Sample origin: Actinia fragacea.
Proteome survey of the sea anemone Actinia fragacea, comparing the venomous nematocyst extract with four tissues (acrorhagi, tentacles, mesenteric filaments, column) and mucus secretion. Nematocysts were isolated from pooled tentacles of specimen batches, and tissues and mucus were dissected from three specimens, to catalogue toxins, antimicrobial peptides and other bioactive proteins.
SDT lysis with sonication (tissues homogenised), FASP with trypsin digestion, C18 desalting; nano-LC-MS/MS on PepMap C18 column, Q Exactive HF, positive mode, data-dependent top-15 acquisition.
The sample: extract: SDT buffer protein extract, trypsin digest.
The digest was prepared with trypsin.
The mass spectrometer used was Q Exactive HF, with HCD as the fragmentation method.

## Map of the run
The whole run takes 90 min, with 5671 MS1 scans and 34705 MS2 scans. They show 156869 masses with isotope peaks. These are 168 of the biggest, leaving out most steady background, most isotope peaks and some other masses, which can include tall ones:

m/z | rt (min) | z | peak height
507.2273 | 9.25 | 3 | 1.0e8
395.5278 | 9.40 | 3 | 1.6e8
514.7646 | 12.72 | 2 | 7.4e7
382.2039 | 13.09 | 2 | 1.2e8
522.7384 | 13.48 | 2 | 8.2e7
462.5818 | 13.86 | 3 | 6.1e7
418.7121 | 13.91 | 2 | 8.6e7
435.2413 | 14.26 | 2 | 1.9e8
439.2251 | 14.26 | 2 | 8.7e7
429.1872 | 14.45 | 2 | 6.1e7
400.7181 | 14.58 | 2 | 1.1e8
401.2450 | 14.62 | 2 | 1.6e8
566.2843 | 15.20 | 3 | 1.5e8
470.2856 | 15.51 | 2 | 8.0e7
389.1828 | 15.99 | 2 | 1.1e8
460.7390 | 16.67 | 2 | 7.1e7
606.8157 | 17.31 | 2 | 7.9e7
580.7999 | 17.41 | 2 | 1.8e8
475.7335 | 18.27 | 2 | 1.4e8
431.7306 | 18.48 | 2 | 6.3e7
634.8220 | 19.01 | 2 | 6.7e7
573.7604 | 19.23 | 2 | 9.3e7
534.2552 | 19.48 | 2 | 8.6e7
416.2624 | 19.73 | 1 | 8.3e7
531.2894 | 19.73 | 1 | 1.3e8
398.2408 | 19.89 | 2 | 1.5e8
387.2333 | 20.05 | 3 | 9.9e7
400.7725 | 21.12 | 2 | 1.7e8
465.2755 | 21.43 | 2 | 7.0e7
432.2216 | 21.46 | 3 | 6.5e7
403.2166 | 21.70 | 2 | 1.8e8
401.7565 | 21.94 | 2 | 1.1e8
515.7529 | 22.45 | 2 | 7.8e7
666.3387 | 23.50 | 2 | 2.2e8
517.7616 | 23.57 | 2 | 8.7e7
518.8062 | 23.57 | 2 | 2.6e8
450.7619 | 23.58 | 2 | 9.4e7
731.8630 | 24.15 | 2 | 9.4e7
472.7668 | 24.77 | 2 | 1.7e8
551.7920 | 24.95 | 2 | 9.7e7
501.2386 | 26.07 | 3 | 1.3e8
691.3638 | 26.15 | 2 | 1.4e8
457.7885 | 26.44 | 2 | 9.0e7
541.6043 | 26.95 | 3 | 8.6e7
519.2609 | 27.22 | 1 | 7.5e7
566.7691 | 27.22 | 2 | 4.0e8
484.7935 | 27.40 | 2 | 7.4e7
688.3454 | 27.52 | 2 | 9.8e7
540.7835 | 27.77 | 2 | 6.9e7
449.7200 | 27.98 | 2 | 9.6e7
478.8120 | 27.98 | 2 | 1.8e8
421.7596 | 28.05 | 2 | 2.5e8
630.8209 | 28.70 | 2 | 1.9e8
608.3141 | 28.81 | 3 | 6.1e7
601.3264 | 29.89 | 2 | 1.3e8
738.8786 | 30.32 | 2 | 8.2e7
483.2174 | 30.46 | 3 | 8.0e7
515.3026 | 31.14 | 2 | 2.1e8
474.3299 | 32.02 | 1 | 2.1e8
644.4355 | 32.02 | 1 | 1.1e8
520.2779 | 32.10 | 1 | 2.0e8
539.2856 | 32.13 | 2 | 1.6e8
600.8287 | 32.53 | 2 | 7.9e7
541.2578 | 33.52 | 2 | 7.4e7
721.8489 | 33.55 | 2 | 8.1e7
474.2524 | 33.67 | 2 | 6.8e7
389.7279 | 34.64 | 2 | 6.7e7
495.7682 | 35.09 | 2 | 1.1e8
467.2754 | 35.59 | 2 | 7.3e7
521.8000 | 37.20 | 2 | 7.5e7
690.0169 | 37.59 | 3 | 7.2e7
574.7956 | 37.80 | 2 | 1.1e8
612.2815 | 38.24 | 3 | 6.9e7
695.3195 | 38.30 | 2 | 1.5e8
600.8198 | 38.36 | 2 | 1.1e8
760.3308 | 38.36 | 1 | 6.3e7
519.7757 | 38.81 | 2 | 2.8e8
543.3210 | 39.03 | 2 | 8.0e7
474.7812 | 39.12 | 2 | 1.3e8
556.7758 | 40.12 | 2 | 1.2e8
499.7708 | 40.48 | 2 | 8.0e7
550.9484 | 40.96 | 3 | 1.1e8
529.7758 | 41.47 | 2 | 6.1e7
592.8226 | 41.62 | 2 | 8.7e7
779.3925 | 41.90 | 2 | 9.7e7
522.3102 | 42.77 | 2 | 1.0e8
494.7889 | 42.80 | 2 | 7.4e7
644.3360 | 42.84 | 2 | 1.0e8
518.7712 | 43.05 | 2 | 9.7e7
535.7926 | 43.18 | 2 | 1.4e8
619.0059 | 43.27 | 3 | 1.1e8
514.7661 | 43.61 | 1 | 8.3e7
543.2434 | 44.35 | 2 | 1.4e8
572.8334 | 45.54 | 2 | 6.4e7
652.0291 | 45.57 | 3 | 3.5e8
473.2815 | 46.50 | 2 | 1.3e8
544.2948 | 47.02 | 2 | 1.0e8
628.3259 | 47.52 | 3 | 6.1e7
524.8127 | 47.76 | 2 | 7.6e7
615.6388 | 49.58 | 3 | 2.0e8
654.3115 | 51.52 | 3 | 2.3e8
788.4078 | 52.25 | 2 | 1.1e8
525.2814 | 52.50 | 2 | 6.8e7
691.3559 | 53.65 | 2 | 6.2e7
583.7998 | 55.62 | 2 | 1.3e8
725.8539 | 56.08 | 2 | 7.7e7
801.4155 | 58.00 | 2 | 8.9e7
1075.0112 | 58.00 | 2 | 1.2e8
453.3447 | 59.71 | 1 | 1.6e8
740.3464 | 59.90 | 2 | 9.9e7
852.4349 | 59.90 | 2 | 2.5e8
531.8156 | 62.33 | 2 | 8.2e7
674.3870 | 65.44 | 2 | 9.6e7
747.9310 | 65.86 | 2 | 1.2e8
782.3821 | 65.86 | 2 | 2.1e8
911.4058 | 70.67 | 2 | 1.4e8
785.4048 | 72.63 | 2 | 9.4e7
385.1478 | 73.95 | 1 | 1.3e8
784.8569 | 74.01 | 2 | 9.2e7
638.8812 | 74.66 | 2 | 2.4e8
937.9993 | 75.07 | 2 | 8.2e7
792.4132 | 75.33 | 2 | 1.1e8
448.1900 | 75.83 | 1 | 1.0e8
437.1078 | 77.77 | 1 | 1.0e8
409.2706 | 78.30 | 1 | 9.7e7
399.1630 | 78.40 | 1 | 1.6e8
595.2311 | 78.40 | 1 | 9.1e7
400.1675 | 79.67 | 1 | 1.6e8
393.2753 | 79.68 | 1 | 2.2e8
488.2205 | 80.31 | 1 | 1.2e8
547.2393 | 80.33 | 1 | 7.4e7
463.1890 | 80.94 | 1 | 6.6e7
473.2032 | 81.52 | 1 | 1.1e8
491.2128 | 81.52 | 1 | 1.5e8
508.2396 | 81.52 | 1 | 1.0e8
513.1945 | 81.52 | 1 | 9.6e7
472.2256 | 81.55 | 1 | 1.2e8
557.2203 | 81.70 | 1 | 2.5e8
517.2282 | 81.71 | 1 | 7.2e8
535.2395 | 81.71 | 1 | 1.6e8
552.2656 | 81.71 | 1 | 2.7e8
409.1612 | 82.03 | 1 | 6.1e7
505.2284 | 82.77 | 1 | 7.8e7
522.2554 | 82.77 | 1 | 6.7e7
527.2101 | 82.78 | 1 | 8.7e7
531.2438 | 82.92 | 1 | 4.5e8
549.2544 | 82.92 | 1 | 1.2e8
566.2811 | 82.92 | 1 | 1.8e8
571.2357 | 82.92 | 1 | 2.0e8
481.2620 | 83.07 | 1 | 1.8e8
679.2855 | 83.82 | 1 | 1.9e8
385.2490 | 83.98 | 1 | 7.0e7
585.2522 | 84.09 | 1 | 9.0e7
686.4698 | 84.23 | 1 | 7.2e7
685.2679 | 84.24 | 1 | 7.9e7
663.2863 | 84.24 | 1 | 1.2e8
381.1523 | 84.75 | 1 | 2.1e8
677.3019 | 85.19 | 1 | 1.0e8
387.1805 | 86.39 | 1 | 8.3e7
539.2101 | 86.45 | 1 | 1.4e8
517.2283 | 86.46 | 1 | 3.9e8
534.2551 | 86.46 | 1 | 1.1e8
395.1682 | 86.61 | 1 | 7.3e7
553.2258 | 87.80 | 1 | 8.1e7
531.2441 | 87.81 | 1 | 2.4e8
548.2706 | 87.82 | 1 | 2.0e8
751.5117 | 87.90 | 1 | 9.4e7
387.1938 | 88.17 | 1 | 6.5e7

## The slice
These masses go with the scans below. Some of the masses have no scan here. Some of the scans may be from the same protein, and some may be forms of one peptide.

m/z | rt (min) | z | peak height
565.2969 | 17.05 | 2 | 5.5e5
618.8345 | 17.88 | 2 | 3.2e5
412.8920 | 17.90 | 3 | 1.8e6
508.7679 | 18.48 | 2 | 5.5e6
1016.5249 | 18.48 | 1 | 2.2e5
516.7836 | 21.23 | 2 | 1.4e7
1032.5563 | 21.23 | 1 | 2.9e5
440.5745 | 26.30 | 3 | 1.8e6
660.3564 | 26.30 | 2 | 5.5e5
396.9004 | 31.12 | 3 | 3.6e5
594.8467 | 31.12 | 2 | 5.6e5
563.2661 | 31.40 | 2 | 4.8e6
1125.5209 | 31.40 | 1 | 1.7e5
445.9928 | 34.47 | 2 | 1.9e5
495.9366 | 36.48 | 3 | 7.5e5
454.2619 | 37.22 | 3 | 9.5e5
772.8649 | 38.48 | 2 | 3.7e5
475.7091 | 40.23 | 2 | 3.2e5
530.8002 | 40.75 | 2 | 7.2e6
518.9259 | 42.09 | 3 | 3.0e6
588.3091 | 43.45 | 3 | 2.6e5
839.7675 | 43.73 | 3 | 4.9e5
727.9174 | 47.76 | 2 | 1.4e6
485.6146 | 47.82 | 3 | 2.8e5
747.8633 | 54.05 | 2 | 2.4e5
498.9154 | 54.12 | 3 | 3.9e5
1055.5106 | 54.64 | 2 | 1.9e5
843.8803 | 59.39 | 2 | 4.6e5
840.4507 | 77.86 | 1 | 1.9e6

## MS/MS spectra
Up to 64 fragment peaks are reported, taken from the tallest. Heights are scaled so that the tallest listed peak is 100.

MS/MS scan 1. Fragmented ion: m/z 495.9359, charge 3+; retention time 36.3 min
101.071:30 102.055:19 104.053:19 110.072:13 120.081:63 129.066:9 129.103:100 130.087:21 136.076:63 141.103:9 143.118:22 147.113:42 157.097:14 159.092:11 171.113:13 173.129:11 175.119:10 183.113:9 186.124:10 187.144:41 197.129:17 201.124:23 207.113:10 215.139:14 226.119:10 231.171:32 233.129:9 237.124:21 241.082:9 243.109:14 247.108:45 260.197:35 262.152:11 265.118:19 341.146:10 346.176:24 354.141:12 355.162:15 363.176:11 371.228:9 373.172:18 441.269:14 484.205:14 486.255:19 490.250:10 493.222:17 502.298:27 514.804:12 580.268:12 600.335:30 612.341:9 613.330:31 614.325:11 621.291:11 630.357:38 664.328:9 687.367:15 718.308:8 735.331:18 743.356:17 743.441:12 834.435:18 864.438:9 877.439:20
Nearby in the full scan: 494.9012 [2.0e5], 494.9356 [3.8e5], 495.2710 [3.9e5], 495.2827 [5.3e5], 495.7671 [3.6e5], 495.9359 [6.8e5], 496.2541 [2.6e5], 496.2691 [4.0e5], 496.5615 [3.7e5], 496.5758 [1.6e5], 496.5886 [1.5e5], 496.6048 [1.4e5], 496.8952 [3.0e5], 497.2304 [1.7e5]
Call: DKEIQELQNQLK
Probability correct: 0.99
Runners-up: n/a
From: Ribosome-binding protein 1-like (LOC116301044, A0A6P8IH09, Actinia tenebrosa)
Assignments: immonium Q (101.071), immonium E (102.055), y1-H2O (129.103), y1-NH3 (130.087), y1 (147.113), b2-H2O (226.119), y2 (260.197), b3-H2O (355.162), b6-H2O++ (363.176), y3-NH3 (371.228), b3 (373.172), b4 (486.255), y4 (502.298), y5-NH3 (613.330), y5 (630.357), b6 (743.356), y6 (743.441)

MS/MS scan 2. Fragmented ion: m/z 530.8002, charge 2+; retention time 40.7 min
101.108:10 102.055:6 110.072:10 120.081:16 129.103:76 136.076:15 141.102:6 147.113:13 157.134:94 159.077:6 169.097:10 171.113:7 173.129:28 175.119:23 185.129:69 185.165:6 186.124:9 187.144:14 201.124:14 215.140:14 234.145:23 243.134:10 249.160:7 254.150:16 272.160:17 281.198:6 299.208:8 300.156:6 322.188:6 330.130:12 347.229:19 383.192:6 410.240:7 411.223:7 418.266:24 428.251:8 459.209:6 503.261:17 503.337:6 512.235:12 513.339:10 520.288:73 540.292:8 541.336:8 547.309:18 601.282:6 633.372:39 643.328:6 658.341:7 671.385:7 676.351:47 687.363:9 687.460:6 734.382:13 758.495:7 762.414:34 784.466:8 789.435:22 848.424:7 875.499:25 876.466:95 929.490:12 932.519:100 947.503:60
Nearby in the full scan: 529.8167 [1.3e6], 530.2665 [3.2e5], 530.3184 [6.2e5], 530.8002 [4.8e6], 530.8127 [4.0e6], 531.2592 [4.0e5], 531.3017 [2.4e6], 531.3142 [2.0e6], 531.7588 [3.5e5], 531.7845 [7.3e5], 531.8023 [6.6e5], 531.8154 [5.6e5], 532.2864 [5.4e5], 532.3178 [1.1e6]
Call: IASLEEALSK
Probability correct: 0.99
Runners-up: n/a
From: Ribosome-binding protein 1-like (LOC116301044, A0A6P8IH09, Actinia tenebrosa)
Assignments: immonium K (101.108), immonium E (102.055), y1-H2O (129.103), y1 (147.113), a2 (157.134), int. AS (159.077), int. SL-CO (173.129), b2 (185.129), int. SL (201.124), int. LE-CO (215.140), y2 (234.145), int. LE (243.134), b3-H2O (254.150), b3 (272.160), int. EEA (330.130), y3 (347.229), y4 (418.266), int. SLEE (459.209), y5 (547.309), b6 (643.328), y6-H2O (658.341), y6 (676.351), y7 (789.435), y8 (876.466), y9-H2O (929.490), y9 (947.503)

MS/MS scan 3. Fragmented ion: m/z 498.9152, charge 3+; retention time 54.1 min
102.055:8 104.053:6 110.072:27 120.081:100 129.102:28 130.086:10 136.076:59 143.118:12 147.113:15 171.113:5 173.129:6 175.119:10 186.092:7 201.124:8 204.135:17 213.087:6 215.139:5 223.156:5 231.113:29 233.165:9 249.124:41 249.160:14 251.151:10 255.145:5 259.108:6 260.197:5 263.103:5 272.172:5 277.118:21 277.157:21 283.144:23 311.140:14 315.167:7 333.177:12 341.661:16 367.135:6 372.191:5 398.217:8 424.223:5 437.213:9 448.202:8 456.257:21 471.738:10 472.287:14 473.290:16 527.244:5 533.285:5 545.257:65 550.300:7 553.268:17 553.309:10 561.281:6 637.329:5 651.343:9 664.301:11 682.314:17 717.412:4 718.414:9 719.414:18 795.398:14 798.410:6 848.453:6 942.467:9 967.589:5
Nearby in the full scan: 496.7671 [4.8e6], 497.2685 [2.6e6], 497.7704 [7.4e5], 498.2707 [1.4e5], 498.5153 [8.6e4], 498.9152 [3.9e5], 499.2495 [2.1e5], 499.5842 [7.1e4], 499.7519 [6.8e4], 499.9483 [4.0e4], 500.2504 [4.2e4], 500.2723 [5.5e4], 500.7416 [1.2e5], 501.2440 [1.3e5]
Call: EFIYFLHPDEGK
Probability correct: 0.99
Runners-up: n/a
From: Reticulocalbin-3 (LOC116294186, A0A6P8HML1, Actinia tenebrosa)
Assignments: a1 (102.055), immonium H (110.072), immonium F (120.081), y1-H2O (129.102), y1-NH3 (130.086), immonium Y (136.076), y1 (147.113), y2 (204.135), int. PD (213.087), int. LH-CO (223.156), a2 (249.124), int. LH (251.151), b2-H2O (259.108), b2 (277.118), int. YF-CO (283.144), int. YF (311.140), y3-H2O (315.167), y3 (333.177), y6++ (341.661), b3-H2O (372.191), int. FLH (398.217), int. FIY (424.223), y4 (448.202), y8++ (471.738), y5-H2O (527.244), y5 (545.257), b4 (553.268), int. YFLH (561.281), y6-H2O (664.301), y6 (682.314), y7 (795.398), y8 (942.467)
Likely co-fragmented peptide: EAFTLFDR (2+, m/z 499.75): y1 (175.119), y3 (437.213), y4 (550.300), y5 (651.343), y6 (798.410)

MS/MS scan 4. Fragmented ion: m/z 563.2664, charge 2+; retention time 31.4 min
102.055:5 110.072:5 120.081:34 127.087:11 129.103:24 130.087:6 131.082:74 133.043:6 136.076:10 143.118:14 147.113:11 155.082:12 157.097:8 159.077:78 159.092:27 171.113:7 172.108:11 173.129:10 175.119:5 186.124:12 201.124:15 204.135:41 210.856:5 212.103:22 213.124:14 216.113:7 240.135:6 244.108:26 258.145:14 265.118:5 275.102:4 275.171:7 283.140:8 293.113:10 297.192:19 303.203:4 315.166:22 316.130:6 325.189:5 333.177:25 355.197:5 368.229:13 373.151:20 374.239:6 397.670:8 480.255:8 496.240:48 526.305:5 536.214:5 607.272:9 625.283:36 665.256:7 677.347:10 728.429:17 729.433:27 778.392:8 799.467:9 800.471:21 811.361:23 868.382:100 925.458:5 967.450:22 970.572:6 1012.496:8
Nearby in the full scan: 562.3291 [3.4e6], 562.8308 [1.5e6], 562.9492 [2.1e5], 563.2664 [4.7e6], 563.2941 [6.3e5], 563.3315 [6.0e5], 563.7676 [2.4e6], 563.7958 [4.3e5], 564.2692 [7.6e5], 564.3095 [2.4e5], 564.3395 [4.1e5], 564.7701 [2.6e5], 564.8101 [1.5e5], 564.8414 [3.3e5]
Call: SAVGWEYEGK
Probability correct: 0.99
Runners-up: n/a
From: Src substrate cortactin-like (LOC116293864, A0A6P8HNF6, Actinia tenebrosa)
Assignments: immonium E (102.055), y1-H2O (129.103), y1-NH3 (130.087), a2 (131.082), immonium Y (136.076), int. AV-CO (143.118), y1 (147.113), int. VG (157.097), b2 (159.077), immonium W (159.092), int. AV (171.113), y2-H2O (186.124), y2 (204.135), int. GW-CO (216.113), b3-H2O (240.135), int. GW (244.108), b3 (258.145), int. EY-CO (265.118), int. EY-H2O (275.102), int. EY (293.113), b4 (315.166), int. WE (316.130), y3 (333.177), int. GWE (373.151), y6-NH3++ (397.670), y4 (496.240), int. GWEY (536.214), y5-H2O (607.272), y5 (625.283), y6 (811.361), y7 (868.382), y8 (967.450)
Likely co-fragmented peptide: GPGLAPTGVVAGK (2+, m/z 562.33): b2 (155.082), b3 (212.103), y3 (275.171), b4 (325.189), y4 (374.239), y8 (728.429), y9 (799.467)

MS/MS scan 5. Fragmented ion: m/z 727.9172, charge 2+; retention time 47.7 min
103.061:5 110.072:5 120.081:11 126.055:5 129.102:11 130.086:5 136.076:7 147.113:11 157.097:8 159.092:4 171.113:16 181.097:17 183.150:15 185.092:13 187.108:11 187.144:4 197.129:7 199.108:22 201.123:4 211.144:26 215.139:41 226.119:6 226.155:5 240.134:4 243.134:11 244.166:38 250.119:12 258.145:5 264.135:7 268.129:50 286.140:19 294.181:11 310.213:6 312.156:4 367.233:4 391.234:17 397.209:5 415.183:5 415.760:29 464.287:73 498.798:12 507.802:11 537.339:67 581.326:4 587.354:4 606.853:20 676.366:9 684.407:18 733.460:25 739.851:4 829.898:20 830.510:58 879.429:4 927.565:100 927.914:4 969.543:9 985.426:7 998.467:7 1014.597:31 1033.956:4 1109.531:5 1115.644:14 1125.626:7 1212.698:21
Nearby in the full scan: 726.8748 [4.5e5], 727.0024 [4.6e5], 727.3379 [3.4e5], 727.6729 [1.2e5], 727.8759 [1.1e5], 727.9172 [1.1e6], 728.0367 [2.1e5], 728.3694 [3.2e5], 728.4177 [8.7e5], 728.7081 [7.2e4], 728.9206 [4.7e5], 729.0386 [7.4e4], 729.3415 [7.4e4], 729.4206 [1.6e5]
Call: EIPTSPPPVPPVPK
Probability correct: 0.99
Runners-up: n/a
From: Dihydrolipoyllysine-residue succinyltransferase component of 2-oxoglutarate dehydrogenase complex, mitochondrial (LOC116303830, A0A6P8ISU4, Actinia tenebrosa)
Assignments: y1-H2O (129.102), y1-NH3 (130.086), y1 (147.113), int. SP-CO (157.097), int. PT-CO (171.113), int. PT-H2O (181.097), int. IP-CO (183.150), int. SP (185.092), int. PV (197.129), int. PT (199.108), int. IP (211.144), a2 (215.139), y2-H2O (226.155), b2 (243.134), y2 (244.166), int. PTS-H2O (268.129), int. PTS (286.140), int. PPV (294.181), y7++ (367.233), int. PPPV (391.234), y8++ (415.760), y9++ (464.287), y10-H2O++ (498.798), y10++ (507.802), y5 (537.339), int. PPVPPV (587.354), y12++ (606.853), y7 (733.460), y8 (830.510), y9 (927.565), y10 (1014.597), y11 (1115.644), y12 (1212.698)

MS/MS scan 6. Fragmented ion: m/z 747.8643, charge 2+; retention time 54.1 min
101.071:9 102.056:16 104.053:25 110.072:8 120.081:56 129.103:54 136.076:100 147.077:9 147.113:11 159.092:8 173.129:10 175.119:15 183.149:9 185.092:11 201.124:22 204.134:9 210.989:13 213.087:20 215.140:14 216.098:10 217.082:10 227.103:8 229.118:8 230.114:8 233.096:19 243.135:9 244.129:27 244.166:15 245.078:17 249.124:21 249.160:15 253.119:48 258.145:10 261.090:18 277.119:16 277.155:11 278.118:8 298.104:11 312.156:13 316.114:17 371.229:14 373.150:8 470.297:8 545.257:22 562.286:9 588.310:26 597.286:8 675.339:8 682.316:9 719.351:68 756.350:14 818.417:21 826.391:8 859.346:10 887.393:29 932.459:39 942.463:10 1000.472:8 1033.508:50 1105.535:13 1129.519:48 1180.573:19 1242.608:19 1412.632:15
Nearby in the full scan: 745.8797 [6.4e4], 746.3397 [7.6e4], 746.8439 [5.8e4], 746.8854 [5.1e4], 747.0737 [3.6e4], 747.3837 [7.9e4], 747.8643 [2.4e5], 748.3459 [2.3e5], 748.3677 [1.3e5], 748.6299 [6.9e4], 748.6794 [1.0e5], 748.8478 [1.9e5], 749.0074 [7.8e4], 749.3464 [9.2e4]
Same neutral mass as scan 3, at another charge and at about the same time. The peaks in common include that scan's b2, y1, y2, y5, y6 and y8.
Call: EFIYFLHPDEGK
Probability correct: 0.90
Runners-up: n/a
From: Reticulocalbin-3 (LOC116294186, A0A6P8HML1, Actinia tenebrosa)
Assignments: a1 (102.056), immonium H (110.072), immonium F (120.081), y1-H2O (129.103), immonium Y (136.076), y1 (147.113), y2 (204.134), a2 (249.124), b2 (277.119), y5 (545.257), y6 (682.316), b7-H2O (932.459), y8 (942.463), y9 (1105.535)

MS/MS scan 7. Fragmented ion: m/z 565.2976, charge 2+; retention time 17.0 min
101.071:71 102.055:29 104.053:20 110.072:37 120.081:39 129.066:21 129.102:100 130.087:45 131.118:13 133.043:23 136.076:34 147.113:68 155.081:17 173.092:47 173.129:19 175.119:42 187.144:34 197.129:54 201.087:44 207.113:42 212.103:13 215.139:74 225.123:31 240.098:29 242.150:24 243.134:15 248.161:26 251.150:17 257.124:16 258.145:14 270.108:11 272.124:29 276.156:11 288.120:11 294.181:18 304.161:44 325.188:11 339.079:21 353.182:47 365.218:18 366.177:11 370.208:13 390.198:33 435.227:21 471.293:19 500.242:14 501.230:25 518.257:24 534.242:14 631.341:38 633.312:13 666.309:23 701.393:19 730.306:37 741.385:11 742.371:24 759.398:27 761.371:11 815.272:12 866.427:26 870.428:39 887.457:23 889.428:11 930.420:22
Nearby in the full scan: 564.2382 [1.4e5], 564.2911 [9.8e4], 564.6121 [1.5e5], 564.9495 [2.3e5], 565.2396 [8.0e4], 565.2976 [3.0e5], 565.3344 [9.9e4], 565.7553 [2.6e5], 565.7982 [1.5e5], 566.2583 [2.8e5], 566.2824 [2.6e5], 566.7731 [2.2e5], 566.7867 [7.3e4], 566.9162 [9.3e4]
Call: ELQQLQNEK
Probability correct: 0.99
Runners-up: n/a
From: STE20-like serine/threonine-protein kinase isoform X1 (LOC116304580, A0A6P8IVR7, Actinia tenebrosa)
Assignments: immonium Q (101.071), a1 (102.055), y1-H2O (129.102), y1-NH3 (130.087), y1 (147.113), a2 (215.139), b2-H2O (225.123), b2 (243.134), y2-H2O (258.145), y2 (276.156), b3-H2O (353.182), int. LQQ (370.208), y3 (390.198), y7-H2O++ (435.227), y4-H2O (500.242), y4-NH3 (501.230), y4 (518.257), y5 (631.341), y6-H2O (741.385), y6-NH3 (742.371), y6 (759.398), y7-NH3 (870.428), y7 (887.457)

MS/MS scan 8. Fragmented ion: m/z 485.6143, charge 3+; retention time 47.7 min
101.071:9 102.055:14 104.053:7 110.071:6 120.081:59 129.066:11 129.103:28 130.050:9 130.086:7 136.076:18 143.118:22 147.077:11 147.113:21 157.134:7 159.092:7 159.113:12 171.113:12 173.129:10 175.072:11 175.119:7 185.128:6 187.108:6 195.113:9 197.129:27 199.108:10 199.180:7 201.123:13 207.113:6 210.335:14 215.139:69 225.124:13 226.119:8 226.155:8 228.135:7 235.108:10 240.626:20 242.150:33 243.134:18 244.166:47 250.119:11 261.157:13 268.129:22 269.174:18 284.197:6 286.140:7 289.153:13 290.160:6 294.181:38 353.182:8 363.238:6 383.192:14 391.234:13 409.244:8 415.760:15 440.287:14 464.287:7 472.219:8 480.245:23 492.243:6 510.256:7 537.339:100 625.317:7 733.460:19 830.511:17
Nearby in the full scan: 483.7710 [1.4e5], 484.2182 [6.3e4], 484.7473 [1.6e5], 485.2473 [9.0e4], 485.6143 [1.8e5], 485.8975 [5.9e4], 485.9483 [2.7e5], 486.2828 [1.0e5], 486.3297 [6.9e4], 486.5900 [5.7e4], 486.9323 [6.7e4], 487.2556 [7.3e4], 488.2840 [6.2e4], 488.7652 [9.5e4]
The same neutral mass as scan 5, in a different charge state and at about the same time. The peaks in common include that scan's b2, y1, y2, y5, y7, y8, y8++ and y9++.
Call: EIPTSPPPVPPVPK
Probability correct: 0.99
Runners-up: n/a
From: Dihydrolipoyllysine-residue succinyltransferase component of 2-oxoglutarate dehydrogenase complex, mitochondrial (LOC116303830, A0A6P8ISU4, Actinia tenebrosa)
Assignments: a1 (102.055), y1-H2O (129.103), y1-NH3 (130.086), y1 (147.113), a2 (215.139), b2-H2O (225.124), y2-H2O (226.155), b2 (243.134), y2 (244.166), int. PTS-H2O (268.129), y5++ (269.174), int. PTS (286.140), int. PPV (294.181), int. PTSP (383.192), int. PPPV (391.234), y8++ (415.760), y4 (440.287), y9++ (464.287), int. PTSPP (480.245), b5-H2O (510.256), y5 (537.339), b6 (625.317), y7 (733.460), y8 (830.511)

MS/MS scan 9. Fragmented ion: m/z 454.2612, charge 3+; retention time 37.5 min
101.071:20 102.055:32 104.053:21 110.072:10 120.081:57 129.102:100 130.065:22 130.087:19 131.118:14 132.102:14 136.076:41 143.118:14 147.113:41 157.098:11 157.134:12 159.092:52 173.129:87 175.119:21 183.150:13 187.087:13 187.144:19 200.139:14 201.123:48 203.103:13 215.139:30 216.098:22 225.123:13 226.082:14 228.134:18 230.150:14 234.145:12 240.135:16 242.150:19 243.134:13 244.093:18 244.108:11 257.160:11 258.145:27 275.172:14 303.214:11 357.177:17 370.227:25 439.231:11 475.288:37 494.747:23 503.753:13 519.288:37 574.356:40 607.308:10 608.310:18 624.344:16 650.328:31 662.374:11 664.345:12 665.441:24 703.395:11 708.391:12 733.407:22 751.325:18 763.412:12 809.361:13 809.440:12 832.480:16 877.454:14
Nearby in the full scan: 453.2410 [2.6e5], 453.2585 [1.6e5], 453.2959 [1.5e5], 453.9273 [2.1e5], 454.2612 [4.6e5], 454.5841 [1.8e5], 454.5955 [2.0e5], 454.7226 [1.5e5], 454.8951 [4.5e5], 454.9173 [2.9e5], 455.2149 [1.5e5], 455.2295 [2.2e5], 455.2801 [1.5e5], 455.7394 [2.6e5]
Call: ISSLEKELLNSK
Probability correct: 0.99
Runners-up: n/a
From: Ribosome-binding protein 1-like (LOC116301044, A0A6P8IH09, Actinia tenebrosa)
Assignments: immonium E (102.055), y1-H2O (129.102), y1-NH3 (130.087), y1 (147.113), a2 (173.129), b2 (201.123), y2 (234.145), y5 (574.356), y11++ (624.344), y6 (703.395)
Likely co-fragmented peptide: NELENLMSEKR (3+, m/z 454.90): y1 (175.119), b2 (244.093), y2 (303.214), b3 (357.177), y4 (519.288), y5 (650.328), y6 (763.412), y7 (877.454)

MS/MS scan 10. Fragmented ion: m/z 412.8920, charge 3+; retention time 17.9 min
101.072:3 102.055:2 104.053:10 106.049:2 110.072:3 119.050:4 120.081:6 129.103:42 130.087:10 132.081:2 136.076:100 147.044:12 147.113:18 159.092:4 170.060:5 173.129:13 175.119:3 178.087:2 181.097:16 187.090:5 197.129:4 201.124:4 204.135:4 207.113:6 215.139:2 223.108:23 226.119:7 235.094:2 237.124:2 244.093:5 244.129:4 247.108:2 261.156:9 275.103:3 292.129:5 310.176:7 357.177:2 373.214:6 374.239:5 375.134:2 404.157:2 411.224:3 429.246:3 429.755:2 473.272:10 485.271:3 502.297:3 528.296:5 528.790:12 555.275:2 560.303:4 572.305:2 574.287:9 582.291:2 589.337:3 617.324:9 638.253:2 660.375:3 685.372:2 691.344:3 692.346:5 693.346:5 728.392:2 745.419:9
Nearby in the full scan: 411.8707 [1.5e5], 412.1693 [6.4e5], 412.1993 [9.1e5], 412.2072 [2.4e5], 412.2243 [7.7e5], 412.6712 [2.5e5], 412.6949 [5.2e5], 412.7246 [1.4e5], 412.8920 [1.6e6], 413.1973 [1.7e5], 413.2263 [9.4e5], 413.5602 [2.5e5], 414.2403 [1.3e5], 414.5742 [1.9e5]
Call: YQSLKDQLNK
Probability correct: 0.99
Runners-up: n/a
From: Ribosome-binding protein 1-like (LOC116301044, A0A6P8IH09, Actinia tenebrosa)
Assignments: immonium Q (101.072), y1-H2O (129.103), y1-NH3 (130.087), immonium Y (136.076), y1 (147.113), int. SL-CO (173.129), int. SL (201.124), int. DQ (244.093), y2-NH3 (244.129), y2 (261.156), b2-NH3 (275.103), b2 (292.129), int. DQL (357.177), y6++ (373.214), y3 (374.239), y7++ (429.755), y8++ (473.272), y4-NH3 (485.271), y4 (502.297), y9-H2O++ (528.296), y9-NH3++ (528.790), y5 (617.324), y6-NH3 (728.392), y6 (745.419)

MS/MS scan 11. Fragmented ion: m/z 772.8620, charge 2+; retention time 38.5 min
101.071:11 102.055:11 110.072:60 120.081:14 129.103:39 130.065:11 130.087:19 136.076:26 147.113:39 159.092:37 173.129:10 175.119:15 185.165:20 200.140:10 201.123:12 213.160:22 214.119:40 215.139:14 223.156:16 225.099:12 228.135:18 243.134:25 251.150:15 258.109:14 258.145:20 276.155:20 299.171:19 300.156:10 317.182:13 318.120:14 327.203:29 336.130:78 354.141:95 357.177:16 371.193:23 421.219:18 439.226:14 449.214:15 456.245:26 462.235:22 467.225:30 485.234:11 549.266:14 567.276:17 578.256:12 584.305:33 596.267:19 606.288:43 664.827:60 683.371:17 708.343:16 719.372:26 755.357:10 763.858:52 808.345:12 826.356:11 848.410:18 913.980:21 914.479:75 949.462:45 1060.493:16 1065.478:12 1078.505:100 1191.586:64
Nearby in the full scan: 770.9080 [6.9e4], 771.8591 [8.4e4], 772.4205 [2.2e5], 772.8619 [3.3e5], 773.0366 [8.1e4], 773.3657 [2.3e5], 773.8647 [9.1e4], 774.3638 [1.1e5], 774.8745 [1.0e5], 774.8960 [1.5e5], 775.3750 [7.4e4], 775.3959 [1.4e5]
Call: ESHIETEIGSWEK
Probability correct: 0.99
Runners-up: n/a
From: Ribosome-binding protein 1-like (LOC116301044, A0A6P8IH09, Actinia tenebrosa)
Assignments: a1 (102.055), immonium H (110.072), y1-H2O (129.103), y1-NH3 (130.087), y1 (147.113), immonium W (159.092), int. IE-CO (215.139), int. HI-CO (223.156), int. SH (225.099), int. IE (243.134), int. HI (251.150), y2-H2O (258.145), y2 (276.155), int. EIG (300.156), b3-H2O (336.130), b3 (354.141), b4-H2O (449.214), y3 (462.235), b4 (467.225), y4 (549.266), b5-H2O (578.256), b5 (596.267), y5 (606.288), y11++ (664.827), y12++ (708.343), y6 (719.372), prec-H2O++ (763.858), b7-H2O (808.345), b7 (826.356), y7 (848.410), y8 (949.462), y9-H2O (1060.493), b10-H2O (1065.478), y9 (1078.505), y10 (1191.586)

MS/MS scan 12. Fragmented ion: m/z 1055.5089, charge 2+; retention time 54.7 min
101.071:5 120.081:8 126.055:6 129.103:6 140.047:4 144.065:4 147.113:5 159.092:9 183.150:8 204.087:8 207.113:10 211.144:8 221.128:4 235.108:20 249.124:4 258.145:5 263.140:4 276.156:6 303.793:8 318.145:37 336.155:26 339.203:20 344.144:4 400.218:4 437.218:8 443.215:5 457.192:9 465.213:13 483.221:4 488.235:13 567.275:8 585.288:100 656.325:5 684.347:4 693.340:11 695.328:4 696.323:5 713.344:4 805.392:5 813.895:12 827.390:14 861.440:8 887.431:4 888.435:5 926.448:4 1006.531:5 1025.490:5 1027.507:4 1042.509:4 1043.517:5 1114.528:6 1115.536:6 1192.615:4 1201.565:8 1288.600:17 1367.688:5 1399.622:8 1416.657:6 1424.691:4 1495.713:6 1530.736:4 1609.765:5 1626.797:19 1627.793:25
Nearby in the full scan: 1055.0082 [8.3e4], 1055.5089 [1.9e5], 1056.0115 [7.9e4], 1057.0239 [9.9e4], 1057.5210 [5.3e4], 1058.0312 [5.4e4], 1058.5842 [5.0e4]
Call: SFTFPLQSSSTVNQPPDEK at M+1
Probability correct: 0.99
Runners-up: n/a
From: non-specific serine/threonine protein kinase (LOC116300045, A0A6P8IBI6, Actinia tenebrosa)
Assignments: immonium Q (101.071), immonium F (120.081), y1-H2O (129.103), y1 (147.113), int. PL-CO (183.150), a2 (207.113), int. PL (211.144), int. FT-CO (221.128), b2 (235.108), int. FT (249.124), y2-H2O (258.145), y2 (276.156), b3-H2O (318.145), b3 (336.155), int. PLQ (339.203), b4-H2O (465.213), b4 (483.221), y4 (488.235), y5-H2O (567.275), y5 (585.288), y6-H2O (695.328), y6-NH3 (696.323), y6 (713.344), y15-NH3++ (805.392), y15++ (813.895), y7 (827.390), y16++ (887.431), y8 (926.448), y9 (1027.507), y10 (1114.528), y10 M+1 (1115.536), y11 (1201.565), y12 (1288.600), y13-NH3 (1399.622), y13 (1416.657), y15-NH3 (1609.765), y15 (1626.797), y15 M+1 (1627.793)

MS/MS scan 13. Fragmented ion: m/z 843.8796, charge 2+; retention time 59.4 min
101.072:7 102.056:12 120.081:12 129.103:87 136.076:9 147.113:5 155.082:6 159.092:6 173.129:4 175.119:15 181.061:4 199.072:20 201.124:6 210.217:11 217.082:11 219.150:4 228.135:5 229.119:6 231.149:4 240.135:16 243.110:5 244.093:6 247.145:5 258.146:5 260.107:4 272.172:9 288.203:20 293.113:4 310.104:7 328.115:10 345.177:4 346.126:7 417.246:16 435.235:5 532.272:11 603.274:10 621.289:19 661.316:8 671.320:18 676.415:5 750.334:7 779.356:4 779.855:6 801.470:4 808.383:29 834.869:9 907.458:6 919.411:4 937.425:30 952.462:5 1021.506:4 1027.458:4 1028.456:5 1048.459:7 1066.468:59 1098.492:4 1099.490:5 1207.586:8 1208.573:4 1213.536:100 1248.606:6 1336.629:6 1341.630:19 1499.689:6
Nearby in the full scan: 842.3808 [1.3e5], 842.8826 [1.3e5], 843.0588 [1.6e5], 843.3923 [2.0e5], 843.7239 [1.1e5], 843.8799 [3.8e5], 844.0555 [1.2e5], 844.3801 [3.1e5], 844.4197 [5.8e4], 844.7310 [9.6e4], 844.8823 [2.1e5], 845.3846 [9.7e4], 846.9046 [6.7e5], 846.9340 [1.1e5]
Call: (ac)-SSEKFEEFEDELR
Probability correct: 0.99
Runners-up: n/a
From: Vesicle transport through interaction with t-SNAREs homolog 1B-like (LOC116302722, A0A6P8IM80, Actinia tenebrosa)
Assignments: a1 (102.056), immonium F (120.081), y1 (175.119), b2-H2O (199.072), b2 (217.082), int. EK-H2O (240.135), int. EK (258.146), y2 (288.203), b3-H2O (328.115), int. SEK (345.177), b3 (346.126), y3 (417.246), y4 (532.272), b5-H2O (603.274), b5 (621.289), y5 (661.316), y10++ (671.320), b6 (750.334), y12++ (779.356), y12++ M+1 (779.855), y6 (808.383), prec-H2O++ (834.869), y7-H2O (919.411), y7 (937.425), y8-H2O (1048.459), y8 (1066.468), y9 (1213.536), y10 (1341.630)

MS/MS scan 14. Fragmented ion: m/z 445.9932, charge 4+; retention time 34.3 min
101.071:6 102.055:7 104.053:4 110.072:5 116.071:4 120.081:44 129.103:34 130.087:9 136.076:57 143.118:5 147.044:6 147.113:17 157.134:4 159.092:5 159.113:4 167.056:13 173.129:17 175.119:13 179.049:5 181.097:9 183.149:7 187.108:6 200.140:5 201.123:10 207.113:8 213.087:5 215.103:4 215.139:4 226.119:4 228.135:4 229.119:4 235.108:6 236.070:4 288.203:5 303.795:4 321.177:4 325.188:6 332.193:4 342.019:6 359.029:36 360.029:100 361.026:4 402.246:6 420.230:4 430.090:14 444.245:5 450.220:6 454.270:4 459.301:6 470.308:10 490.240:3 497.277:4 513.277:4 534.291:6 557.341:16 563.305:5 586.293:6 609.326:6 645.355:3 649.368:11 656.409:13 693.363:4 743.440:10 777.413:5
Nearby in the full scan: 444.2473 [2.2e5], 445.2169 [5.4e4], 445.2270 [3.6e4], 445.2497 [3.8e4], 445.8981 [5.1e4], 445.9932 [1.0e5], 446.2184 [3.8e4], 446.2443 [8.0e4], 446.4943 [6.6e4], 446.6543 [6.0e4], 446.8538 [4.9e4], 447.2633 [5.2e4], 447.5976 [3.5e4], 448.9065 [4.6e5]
Call: YQSLKDQLNKIESSK
Probability correct: 0.85
Runners-up: something else (confidence 0.15)
From: Ribosome-binding protein 1-like (LOC116301044, A0A6P8IH09, Actinia tenebrosa)
Assignments: immonium Q (101.071), immonium E (102.055), y1-H2O (129.103), y1-NH3 (130.087), immonium Y (136.076), y1 (147.113), y3 (321.177), y4 (450.220), y13+++ (497.277), y5 (563.305), y11++ (645.355)

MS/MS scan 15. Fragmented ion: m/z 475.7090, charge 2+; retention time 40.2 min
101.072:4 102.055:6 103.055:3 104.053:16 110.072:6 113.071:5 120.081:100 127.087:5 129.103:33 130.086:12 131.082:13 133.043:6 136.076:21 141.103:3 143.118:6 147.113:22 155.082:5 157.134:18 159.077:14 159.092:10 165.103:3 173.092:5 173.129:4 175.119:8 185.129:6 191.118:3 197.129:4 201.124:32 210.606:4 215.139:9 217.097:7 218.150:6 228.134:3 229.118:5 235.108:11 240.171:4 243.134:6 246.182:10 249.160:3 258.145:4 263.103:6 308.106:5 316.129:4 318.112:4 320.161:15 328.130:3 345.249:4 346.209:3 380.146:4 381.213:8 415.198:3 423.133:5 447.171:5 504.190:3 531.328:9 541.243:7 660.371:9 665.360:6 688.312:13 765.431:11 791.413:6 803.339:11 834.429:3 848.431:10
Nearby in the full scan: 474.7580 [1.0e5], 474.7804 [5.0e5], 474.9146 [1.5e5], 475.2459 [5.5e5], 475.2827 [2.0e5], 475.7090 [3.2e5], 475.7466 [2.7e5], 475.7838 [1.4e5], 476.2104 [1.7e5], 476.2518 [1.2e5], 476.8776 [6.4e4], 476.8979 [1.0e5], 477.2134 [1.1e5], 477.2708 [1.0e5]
Call: FDFC(cam)YAK
Probability correct: 0.99
Runners-up: n/a
From: non-specific serine/threonine protein kinase (LOC116300045, A0A6P8IBI6, Actinia tenebrosa)
Assignments: immonium F (120.081), y1-H2O (129.103), y1-NH3 (130.086), immonium C(cam) (133.043), immonium Y (136.076), y1 (147.113), y2-NH3 (201.124), y2 (218.150), a2 (235.108), b2 (263.103), int. FC(cam) (308.106), y3 (381.213), int. DFC(cam) (423.133), y4 (541.243), y5 (688.312), y6 (803.339)

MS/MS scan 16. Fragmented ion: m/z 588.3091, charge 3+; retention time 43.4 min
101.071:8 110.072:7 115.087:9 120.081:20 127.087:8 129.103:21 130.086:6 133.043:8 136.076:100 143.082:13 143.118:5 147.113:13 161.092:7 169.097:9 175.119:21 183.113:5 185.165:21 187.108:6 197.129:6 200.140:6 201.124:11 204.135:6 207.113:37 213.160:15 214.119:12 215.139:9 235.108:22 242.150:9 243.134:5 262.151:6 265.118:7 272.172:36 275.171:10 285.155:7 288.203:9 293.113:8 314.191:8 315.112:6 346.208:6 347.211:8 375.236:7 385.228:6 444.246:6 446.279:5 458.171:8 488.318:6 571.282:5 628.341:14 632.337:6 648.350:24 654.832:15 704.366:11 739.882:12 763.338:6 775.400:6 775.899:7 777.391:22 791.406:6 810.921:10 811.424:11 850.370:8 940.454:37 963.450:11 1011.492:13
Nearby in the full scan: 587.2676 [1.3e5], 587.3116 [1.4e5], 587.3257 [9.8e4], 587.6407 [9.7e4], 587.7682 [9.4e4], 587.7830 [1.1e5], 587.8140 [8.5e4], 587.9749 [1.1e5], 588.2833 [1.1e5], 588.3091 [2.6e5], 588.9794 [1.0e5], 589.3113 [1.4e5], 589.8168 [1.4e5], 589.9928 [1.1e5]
Call: AAAAAVGSLSDREFEIR
Probability correct: 0.90
Runners-up: n/a
From: Clustered mitochondria protein homolog (LOC116288106, A0A6P8HDI2, Actinia tenebrosa)
Assignments: a2 (115.087), immonium F (120.081), b2 (143.082), y1 (175.119), b3 (214.119), b4 (285.155), y2 (288.203), y11++ (654.832), y12++ (704.366), y13++ (739.882), y14++ (775.400), y14++ M+1 (775.899), y15++ (810.921), y15++ M+1 (811.424)
Likely co-fragmented peptide: YAYEC(cam)LISR (2+, m/z 587.78): b2 (235.108), y2 (262.151), y3 (375.236), y4 (488.318), y5 (648.350), y6 (777.391), y7 (940.454), y8 (1011.492)

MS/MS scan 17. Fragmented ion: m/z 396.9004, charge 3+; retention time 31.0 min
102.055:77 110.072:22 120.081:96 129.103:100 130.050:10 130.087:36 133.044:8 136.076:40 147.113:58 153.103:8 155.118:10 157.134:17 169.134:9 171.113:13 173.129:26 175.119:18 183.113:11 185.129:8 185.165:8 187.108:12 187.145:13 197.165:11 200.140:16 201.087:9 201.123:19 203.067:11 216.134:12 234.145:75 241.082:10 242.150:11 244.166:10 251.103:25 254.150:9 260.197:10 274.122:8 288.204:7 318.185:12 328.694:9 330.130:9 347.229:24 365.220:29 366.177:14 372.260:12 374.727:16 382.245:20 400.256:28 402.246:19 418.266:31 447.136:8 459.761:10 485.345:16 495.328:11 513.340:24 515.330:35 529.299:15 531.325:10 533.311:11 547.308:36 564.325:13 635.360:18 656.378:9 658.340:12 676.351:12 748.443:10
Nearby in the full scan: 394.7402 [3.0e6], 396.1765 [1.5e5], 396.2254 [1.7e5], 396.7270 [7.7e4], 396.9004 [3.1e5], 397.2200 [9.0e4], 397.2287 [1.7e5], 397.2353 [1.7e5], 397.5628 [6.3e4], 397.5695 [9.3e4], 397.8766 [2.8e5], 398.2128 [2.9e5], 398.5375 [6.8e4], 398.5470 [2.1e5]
Compared with scan 2, this peptide measures about 128.09 Da heavier. Recurring here: that scan's y1, y2, y3, y4, y5 and y6. Shifted by that mass: that scan's b3 to 400.256 (b4 here).
Call: KIASLEEALSK
Probability correct: 0.98
Runners-up: n/a
From: Ribosome-binding protein 1-like (LOC116301044, A0A6P8IH09, Actinia tenebrosa)
Assignments: immonium E (102.055), y1-H2O (129.103), y1-NH3 (130.087), y1 (147.113), y4-NH3++ (201.123), y2-H2O (216.134), y2 (234.145), int. EEA (330.130), y3 (347.229), a4 (372.260), b4-H2O (382.245), b4 (400.256), y4 (418.266), a5 (485.345), b5-H2O (495.328), b5 (513.340), y5-H2O (529.299), y5 (547.308), y6-H2O (658.340), y6 (676.351)

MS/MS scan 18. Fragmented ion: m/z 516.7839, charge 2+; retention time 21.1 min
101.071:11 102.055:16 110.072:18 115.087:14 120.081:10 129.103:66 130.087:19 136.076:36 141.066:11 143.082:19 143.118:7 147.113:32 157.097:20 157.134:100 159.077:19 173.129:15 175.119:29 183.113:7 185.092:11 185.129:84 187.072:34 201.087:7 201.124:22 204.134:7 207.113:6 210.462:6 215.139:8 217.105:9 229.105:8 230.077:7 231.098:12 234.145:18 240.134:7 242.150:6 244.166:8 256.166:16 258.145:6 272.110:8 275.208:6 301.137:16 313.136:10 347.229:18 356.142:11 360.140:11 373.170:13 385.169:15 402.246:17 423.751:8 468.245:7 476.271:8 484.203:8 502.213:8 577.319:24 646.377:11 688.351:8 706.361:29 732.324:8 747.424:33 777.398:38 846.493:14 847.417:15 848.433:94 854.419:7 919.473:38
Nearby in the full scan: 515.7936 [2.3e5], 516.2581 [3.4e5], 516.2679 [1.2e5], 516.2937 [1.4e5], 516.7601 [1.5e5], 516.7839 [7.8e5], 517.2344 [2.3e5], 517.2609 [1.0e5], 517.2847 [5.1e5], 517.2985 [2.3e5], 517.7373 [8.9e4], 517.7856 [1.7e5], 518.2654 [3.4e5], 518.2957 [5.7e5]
Call: GEVTEELKK
Probability correct: 0.99
Runners-up: n/a
From: Ribosome-binding protein 1-like (LOC116301044, A0A6P8IH09, Actinia tenebrosa)
Assignments: immonium E (102.055), y1-H2O (129.103), y1-NH3 (130.087), y1 (147.113), a2 (159.077), b2 (187.072), a3 (258.145), y2 (275.208), y7++ (423.751), y5 (646.377), y6 (747.424), y7 (846.493)

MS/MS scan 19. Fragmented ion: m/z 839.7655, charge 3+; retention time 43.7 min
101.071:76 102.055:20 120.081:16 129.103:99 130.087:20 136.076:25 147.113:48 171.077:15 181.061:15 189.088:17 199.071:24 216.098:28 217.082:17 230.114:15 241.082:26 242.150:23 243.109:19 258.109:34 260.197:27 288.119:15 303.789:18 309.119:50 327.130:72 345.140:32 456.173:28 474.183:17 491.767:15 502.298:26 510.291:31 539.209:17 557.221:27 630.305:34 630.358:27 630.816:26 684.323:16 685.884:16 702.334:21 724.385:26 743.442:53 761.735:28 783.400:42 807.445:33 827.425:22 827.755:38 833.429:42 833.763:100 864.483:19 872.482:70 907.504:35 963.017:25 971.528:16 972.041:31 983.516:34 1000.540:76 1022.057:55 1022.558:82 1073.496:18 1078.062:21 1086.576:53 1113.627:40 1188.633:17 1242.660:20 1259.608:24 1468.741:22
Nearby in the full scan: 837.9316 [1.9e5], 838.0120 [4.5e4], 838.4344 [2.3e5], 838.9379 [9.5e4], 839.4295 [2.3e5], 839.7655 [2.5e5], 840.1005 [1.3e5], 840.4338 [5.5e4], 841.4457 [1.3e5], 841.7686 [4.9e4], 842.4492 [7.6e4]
Call: ESQETQSLKDKEIQELQNQLK at M+1
Probability correct: 0.99
Runners-up: n/a
From: Ribosome-binding protein 1-like (LOC116301044, A0A6P8IH09, Actinia tenebrosa)
Assignments: immonium Q (101.071), a1 (102.055), y1-H2O (129.103), y1-NH3 (130.087), y1 (147.113), a2 (189.088), b2-H2O (199.071), int. SQ (216.098), b2 (217.082), int. TQ (230.114), int. IQ (242.150), int. QN (243.109), int. QE (258.109), y2 (260.197), b3-H2O (327.130), b3 (345.140), b4-H2O (456.173), b4 (474.183), y8-H2O++ (491.767), y4 (502.298), b5-H2O (557.221), y5 (630.358), y11++ (685.884), b12++ (702.334), y6 (743.442), y13++ (807.445), prec-H2O+++ (833.429), prec-NH3+++ (833.763), y7 (872.482), y15++ (907.504), y16-NH3++ (963.017), y16++ (971.528), y8-NH3 (983.516), y8 (1000.540), y17++ (1022.057), y17++ M+1 (1022.558), y18-NH3++ (1078.062), y18++ (1086.576), y9 (1113.627), y10 (1242.660)

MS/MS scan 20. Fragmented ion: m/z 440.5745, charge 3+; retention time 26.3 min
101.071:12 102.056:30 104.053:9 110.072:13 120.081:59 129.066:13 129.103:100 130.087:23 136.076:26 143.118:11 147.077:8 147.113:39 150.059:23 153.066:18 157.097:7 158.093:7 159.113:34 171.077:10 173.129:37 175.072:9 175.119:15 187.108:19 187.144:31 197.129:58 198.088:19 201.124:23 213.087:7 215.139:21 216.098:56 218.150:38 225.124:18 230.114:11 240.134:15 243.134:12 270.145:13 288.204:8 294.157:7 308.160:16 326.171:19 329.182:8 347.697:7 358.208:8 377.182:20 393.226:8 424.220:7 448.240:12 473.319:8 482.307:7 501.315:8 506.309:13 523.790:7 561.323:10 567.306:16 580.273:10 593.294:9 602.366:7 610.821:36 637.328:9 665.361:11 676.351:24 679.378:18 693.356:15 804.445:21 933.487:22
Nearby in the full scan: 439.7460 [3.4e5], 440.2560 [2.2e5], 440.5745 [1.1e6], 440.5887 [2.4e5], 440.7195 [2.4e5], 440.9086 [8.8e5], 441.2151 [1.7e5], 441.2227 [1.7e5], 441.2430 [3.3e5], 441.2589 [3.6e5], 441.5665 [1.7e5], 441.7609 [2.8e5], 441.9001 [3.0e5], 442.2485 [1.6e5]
Call: VSSLEKDLTEAK
Probability correct: 0.99
Runners-up: n/a
From: Ribosome-binding protein 1-like (LOC116301044, A0A6P8IH09, Actinia tenebrosa)
Assignments: immonium E (102.056), y1-H2O (129.103), y1-NH3 (130.087), y1 (147.113), a2 (159.113), b2 (187.108), y2-NH3 (201.124), y2 (218.150), y3-H2O (329.182), y4 (448.240), y9++ (523.790), y5 (561.323), y10++ (567.306), y11++ (610.821), y6 (676.351), y7 (804.445), y8 (933.487)

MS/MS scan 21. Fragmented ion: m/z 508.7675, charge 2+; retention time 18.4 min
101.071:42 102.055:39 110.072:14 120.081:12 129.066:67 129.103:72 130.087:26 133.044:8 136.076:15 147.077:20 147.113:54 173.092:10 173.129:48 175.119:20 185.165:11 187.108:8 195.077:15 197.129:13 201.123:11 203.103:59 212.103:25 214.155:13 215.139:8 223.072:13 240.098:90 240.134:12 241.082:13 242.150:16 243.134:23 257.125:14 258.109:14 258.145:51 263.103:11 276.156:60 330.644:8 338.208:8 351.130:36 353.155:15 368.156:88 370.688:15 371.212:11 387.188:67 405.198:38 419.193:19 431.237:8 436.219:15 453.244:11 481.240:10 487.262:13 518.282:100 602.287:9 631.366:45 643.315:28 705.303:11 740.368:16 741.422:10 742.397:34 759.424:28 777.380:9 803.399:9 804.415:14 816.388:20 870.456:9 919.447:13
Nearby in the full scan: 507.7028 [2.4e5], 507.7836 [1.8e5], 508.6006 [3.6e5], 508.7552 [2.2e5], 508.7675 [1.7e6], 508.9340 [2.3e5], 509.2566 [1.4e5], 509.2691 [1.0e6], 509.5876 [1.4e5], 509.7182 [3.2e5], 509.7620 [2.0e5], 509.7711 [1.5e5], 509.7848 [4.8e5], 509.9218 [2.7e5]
Call: EQQILEEK
Probability correct: 0.99
Runners-up: n/a
From: Ribosome-binding protein 1-like (LOC116301044, A0A6P8IH09, Actinia tenebrosa)
Assignments: immonium Q (101.071), a1 (102.055), y1-H2O (129.103), y1-NH3 (130.087), y1 (147.113), int. QI-CO (214.155), int. LE-CO (215.139), b2-H2O (240.098), b2-NH3 (241.082), int. QI (242.150), int. LE (243.134), int. QQ (257.125), b2 (258.109), y2-H2O (258.145), y2 (276.156), b3-H2O (368.156), y6-H2O++ (371.212), y3-H2O (387.188), y3 (405.198), b4-H2O (481.240), y4 (518.282), y5 (631.366), y6-NH3 (742.397), y6 (759.424), y7-NH3 (870.456)

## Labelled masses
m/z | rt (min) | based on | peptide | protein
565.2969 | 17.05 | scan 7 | ELQQLQNEK | STE20-like serine/threonine-protein kinase isoform X1 (A0A6P8IVR7)
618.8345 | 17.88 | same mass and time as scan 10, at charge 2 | YQSLKDQLNK | Ribosome-binding protein 1-like (A0A6P8IH09)
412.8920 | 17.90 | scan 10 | YQSLKDQLNK | Ribosome-binding protein 1-like (A0A6P8IH09)
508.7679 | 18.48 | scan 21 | EQQILEEK | Ribosome-binding protein 1-like (A0A6P8IH09)
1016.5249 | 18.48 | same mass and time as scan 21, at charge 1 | EQQILEEK | Ribosome-binding protein 1-like (A0A6P8IH09)
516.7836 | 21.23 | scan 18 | GEVTEELKK | Ribosome-binding protein 1-like (A0A6P8IH09)
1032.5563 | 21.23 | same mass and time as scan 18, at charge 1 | GEVTEELKK | Ribosome-binding protein 1-like (A0A6P8IH09)
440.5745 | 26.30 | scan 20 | VSSLEKDLTEAK | Ribosome-binding protein 1-like (A0A6P8IH09)
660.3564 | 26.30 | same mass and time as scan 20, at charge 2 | VSSLEKDLTEAK | Ribosome-binding protein 1-like (A0A6P8IH09)
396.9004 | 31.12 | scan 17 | KIASLEEALSK | Ribosome-binding protein 1-like (A0A6P8IH09)
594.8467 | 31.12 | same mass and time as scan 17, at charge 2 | KIASLEEALSK | Ribosome-binding protein 1-like (A0A6P8IH09)
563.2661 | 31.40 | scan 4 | SAVGWEYEGK | Src substrate cortactin-like (A0A6P8HNF6)
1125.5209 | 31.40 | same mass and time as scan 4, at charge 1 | SAVGWEYEGK | Src substrate cortactin-like (A0A6P8HNF6)
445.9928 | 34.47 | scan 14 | YQSLKDQLNKIESSK | Ribosome-binding protein 1-like (A0A6P8IH09)
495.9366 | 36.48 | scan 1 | DKEIQELQNQLK | Ribosome-binding protein 1-like (A0A6P8IH09)
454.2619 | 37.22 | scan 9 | ISSLEKELLNSK | Ribosome-binding protein 1-like (A0A6P8IH09)
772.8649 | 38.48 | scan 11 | ESHIETEIGSWEK | Ribosome-binding protein 1-like (A0A6P8IH09)
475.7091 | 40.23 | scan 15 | FDFC(cam)YAK | non-specific serine/threonine protein kinase (A0A6P8IBI6)
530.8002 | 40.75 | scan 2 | IASLEEALSK | Ribosome-binding protein 1-like (A0A6P8IH09)
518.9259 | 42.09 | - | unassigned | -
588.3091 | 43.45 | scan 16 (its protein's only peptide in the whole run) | AAAAAVGSLSDREFEIR | Clustered mitochondria protein homolog (A0A6P8HDI2) (rests on one peptide)
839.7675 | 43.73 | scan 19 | ESQETQSLKDKEIQELQNQLK at M+1 | Ribosome-binding protein 1-like (A0A6P8IH09)
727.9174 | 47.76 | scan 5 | EIPTSPPPVPPVPK | Dihydrolipoyllysine-residue succinyltransferase component of 2-oxoglutarate dehydrogenase complex, mitochondrial (A0A6P8ISU4)
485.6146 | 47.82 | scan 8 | EIPTSPPPVPPVPK | Dihydrolipoyllysine-residue succinyltransferase component of 2-oxoglutarate dehydrogenase complex, mitochondrial (A0A6P8ISU4)
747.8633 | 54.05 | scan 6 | EFIYFLHPDEGK | Reticulocalbin-3 (A0A6P8HML1)
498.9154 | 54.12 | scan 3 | EFIYFLHPDEGK | Reticulocalbin-3 (A0A6P8HML1)
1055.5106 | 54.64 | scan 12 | SFTFPLQSSSTVNQPPDEK at M+1 | non-specific serine/threonine protein kinase (A0A6P8IBI6)
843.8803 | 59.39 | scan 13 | (ac)-SSEKFEEFEDELR | Vesicle transport through interaction with t-SNAREs homolog 1B-like (A0A6P8IM80)
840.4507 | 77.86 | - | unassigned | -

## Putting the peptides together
- Scans 1, 2, 9, 10, 11, 14, 17, 18, 19, 20 and 21: 11 peptides of Ribosome-binding protein 1-like (LOC116301044, A0A6P8IH09, Actinia tenebrosa). These scans cover residues 277-284, 454-462, 481-495, 532-552, 829-841, 857-868, 899-910 and 988-998 of its 1109 residues.
- Scans 12 and 15: 2 peptides of non-specific serine/threonine protein kinase (LOC116300045, A0A6P8IBI6, Actinia tenebrosa). These scans cover residues 439-445 and 485-503 of its 514 residues.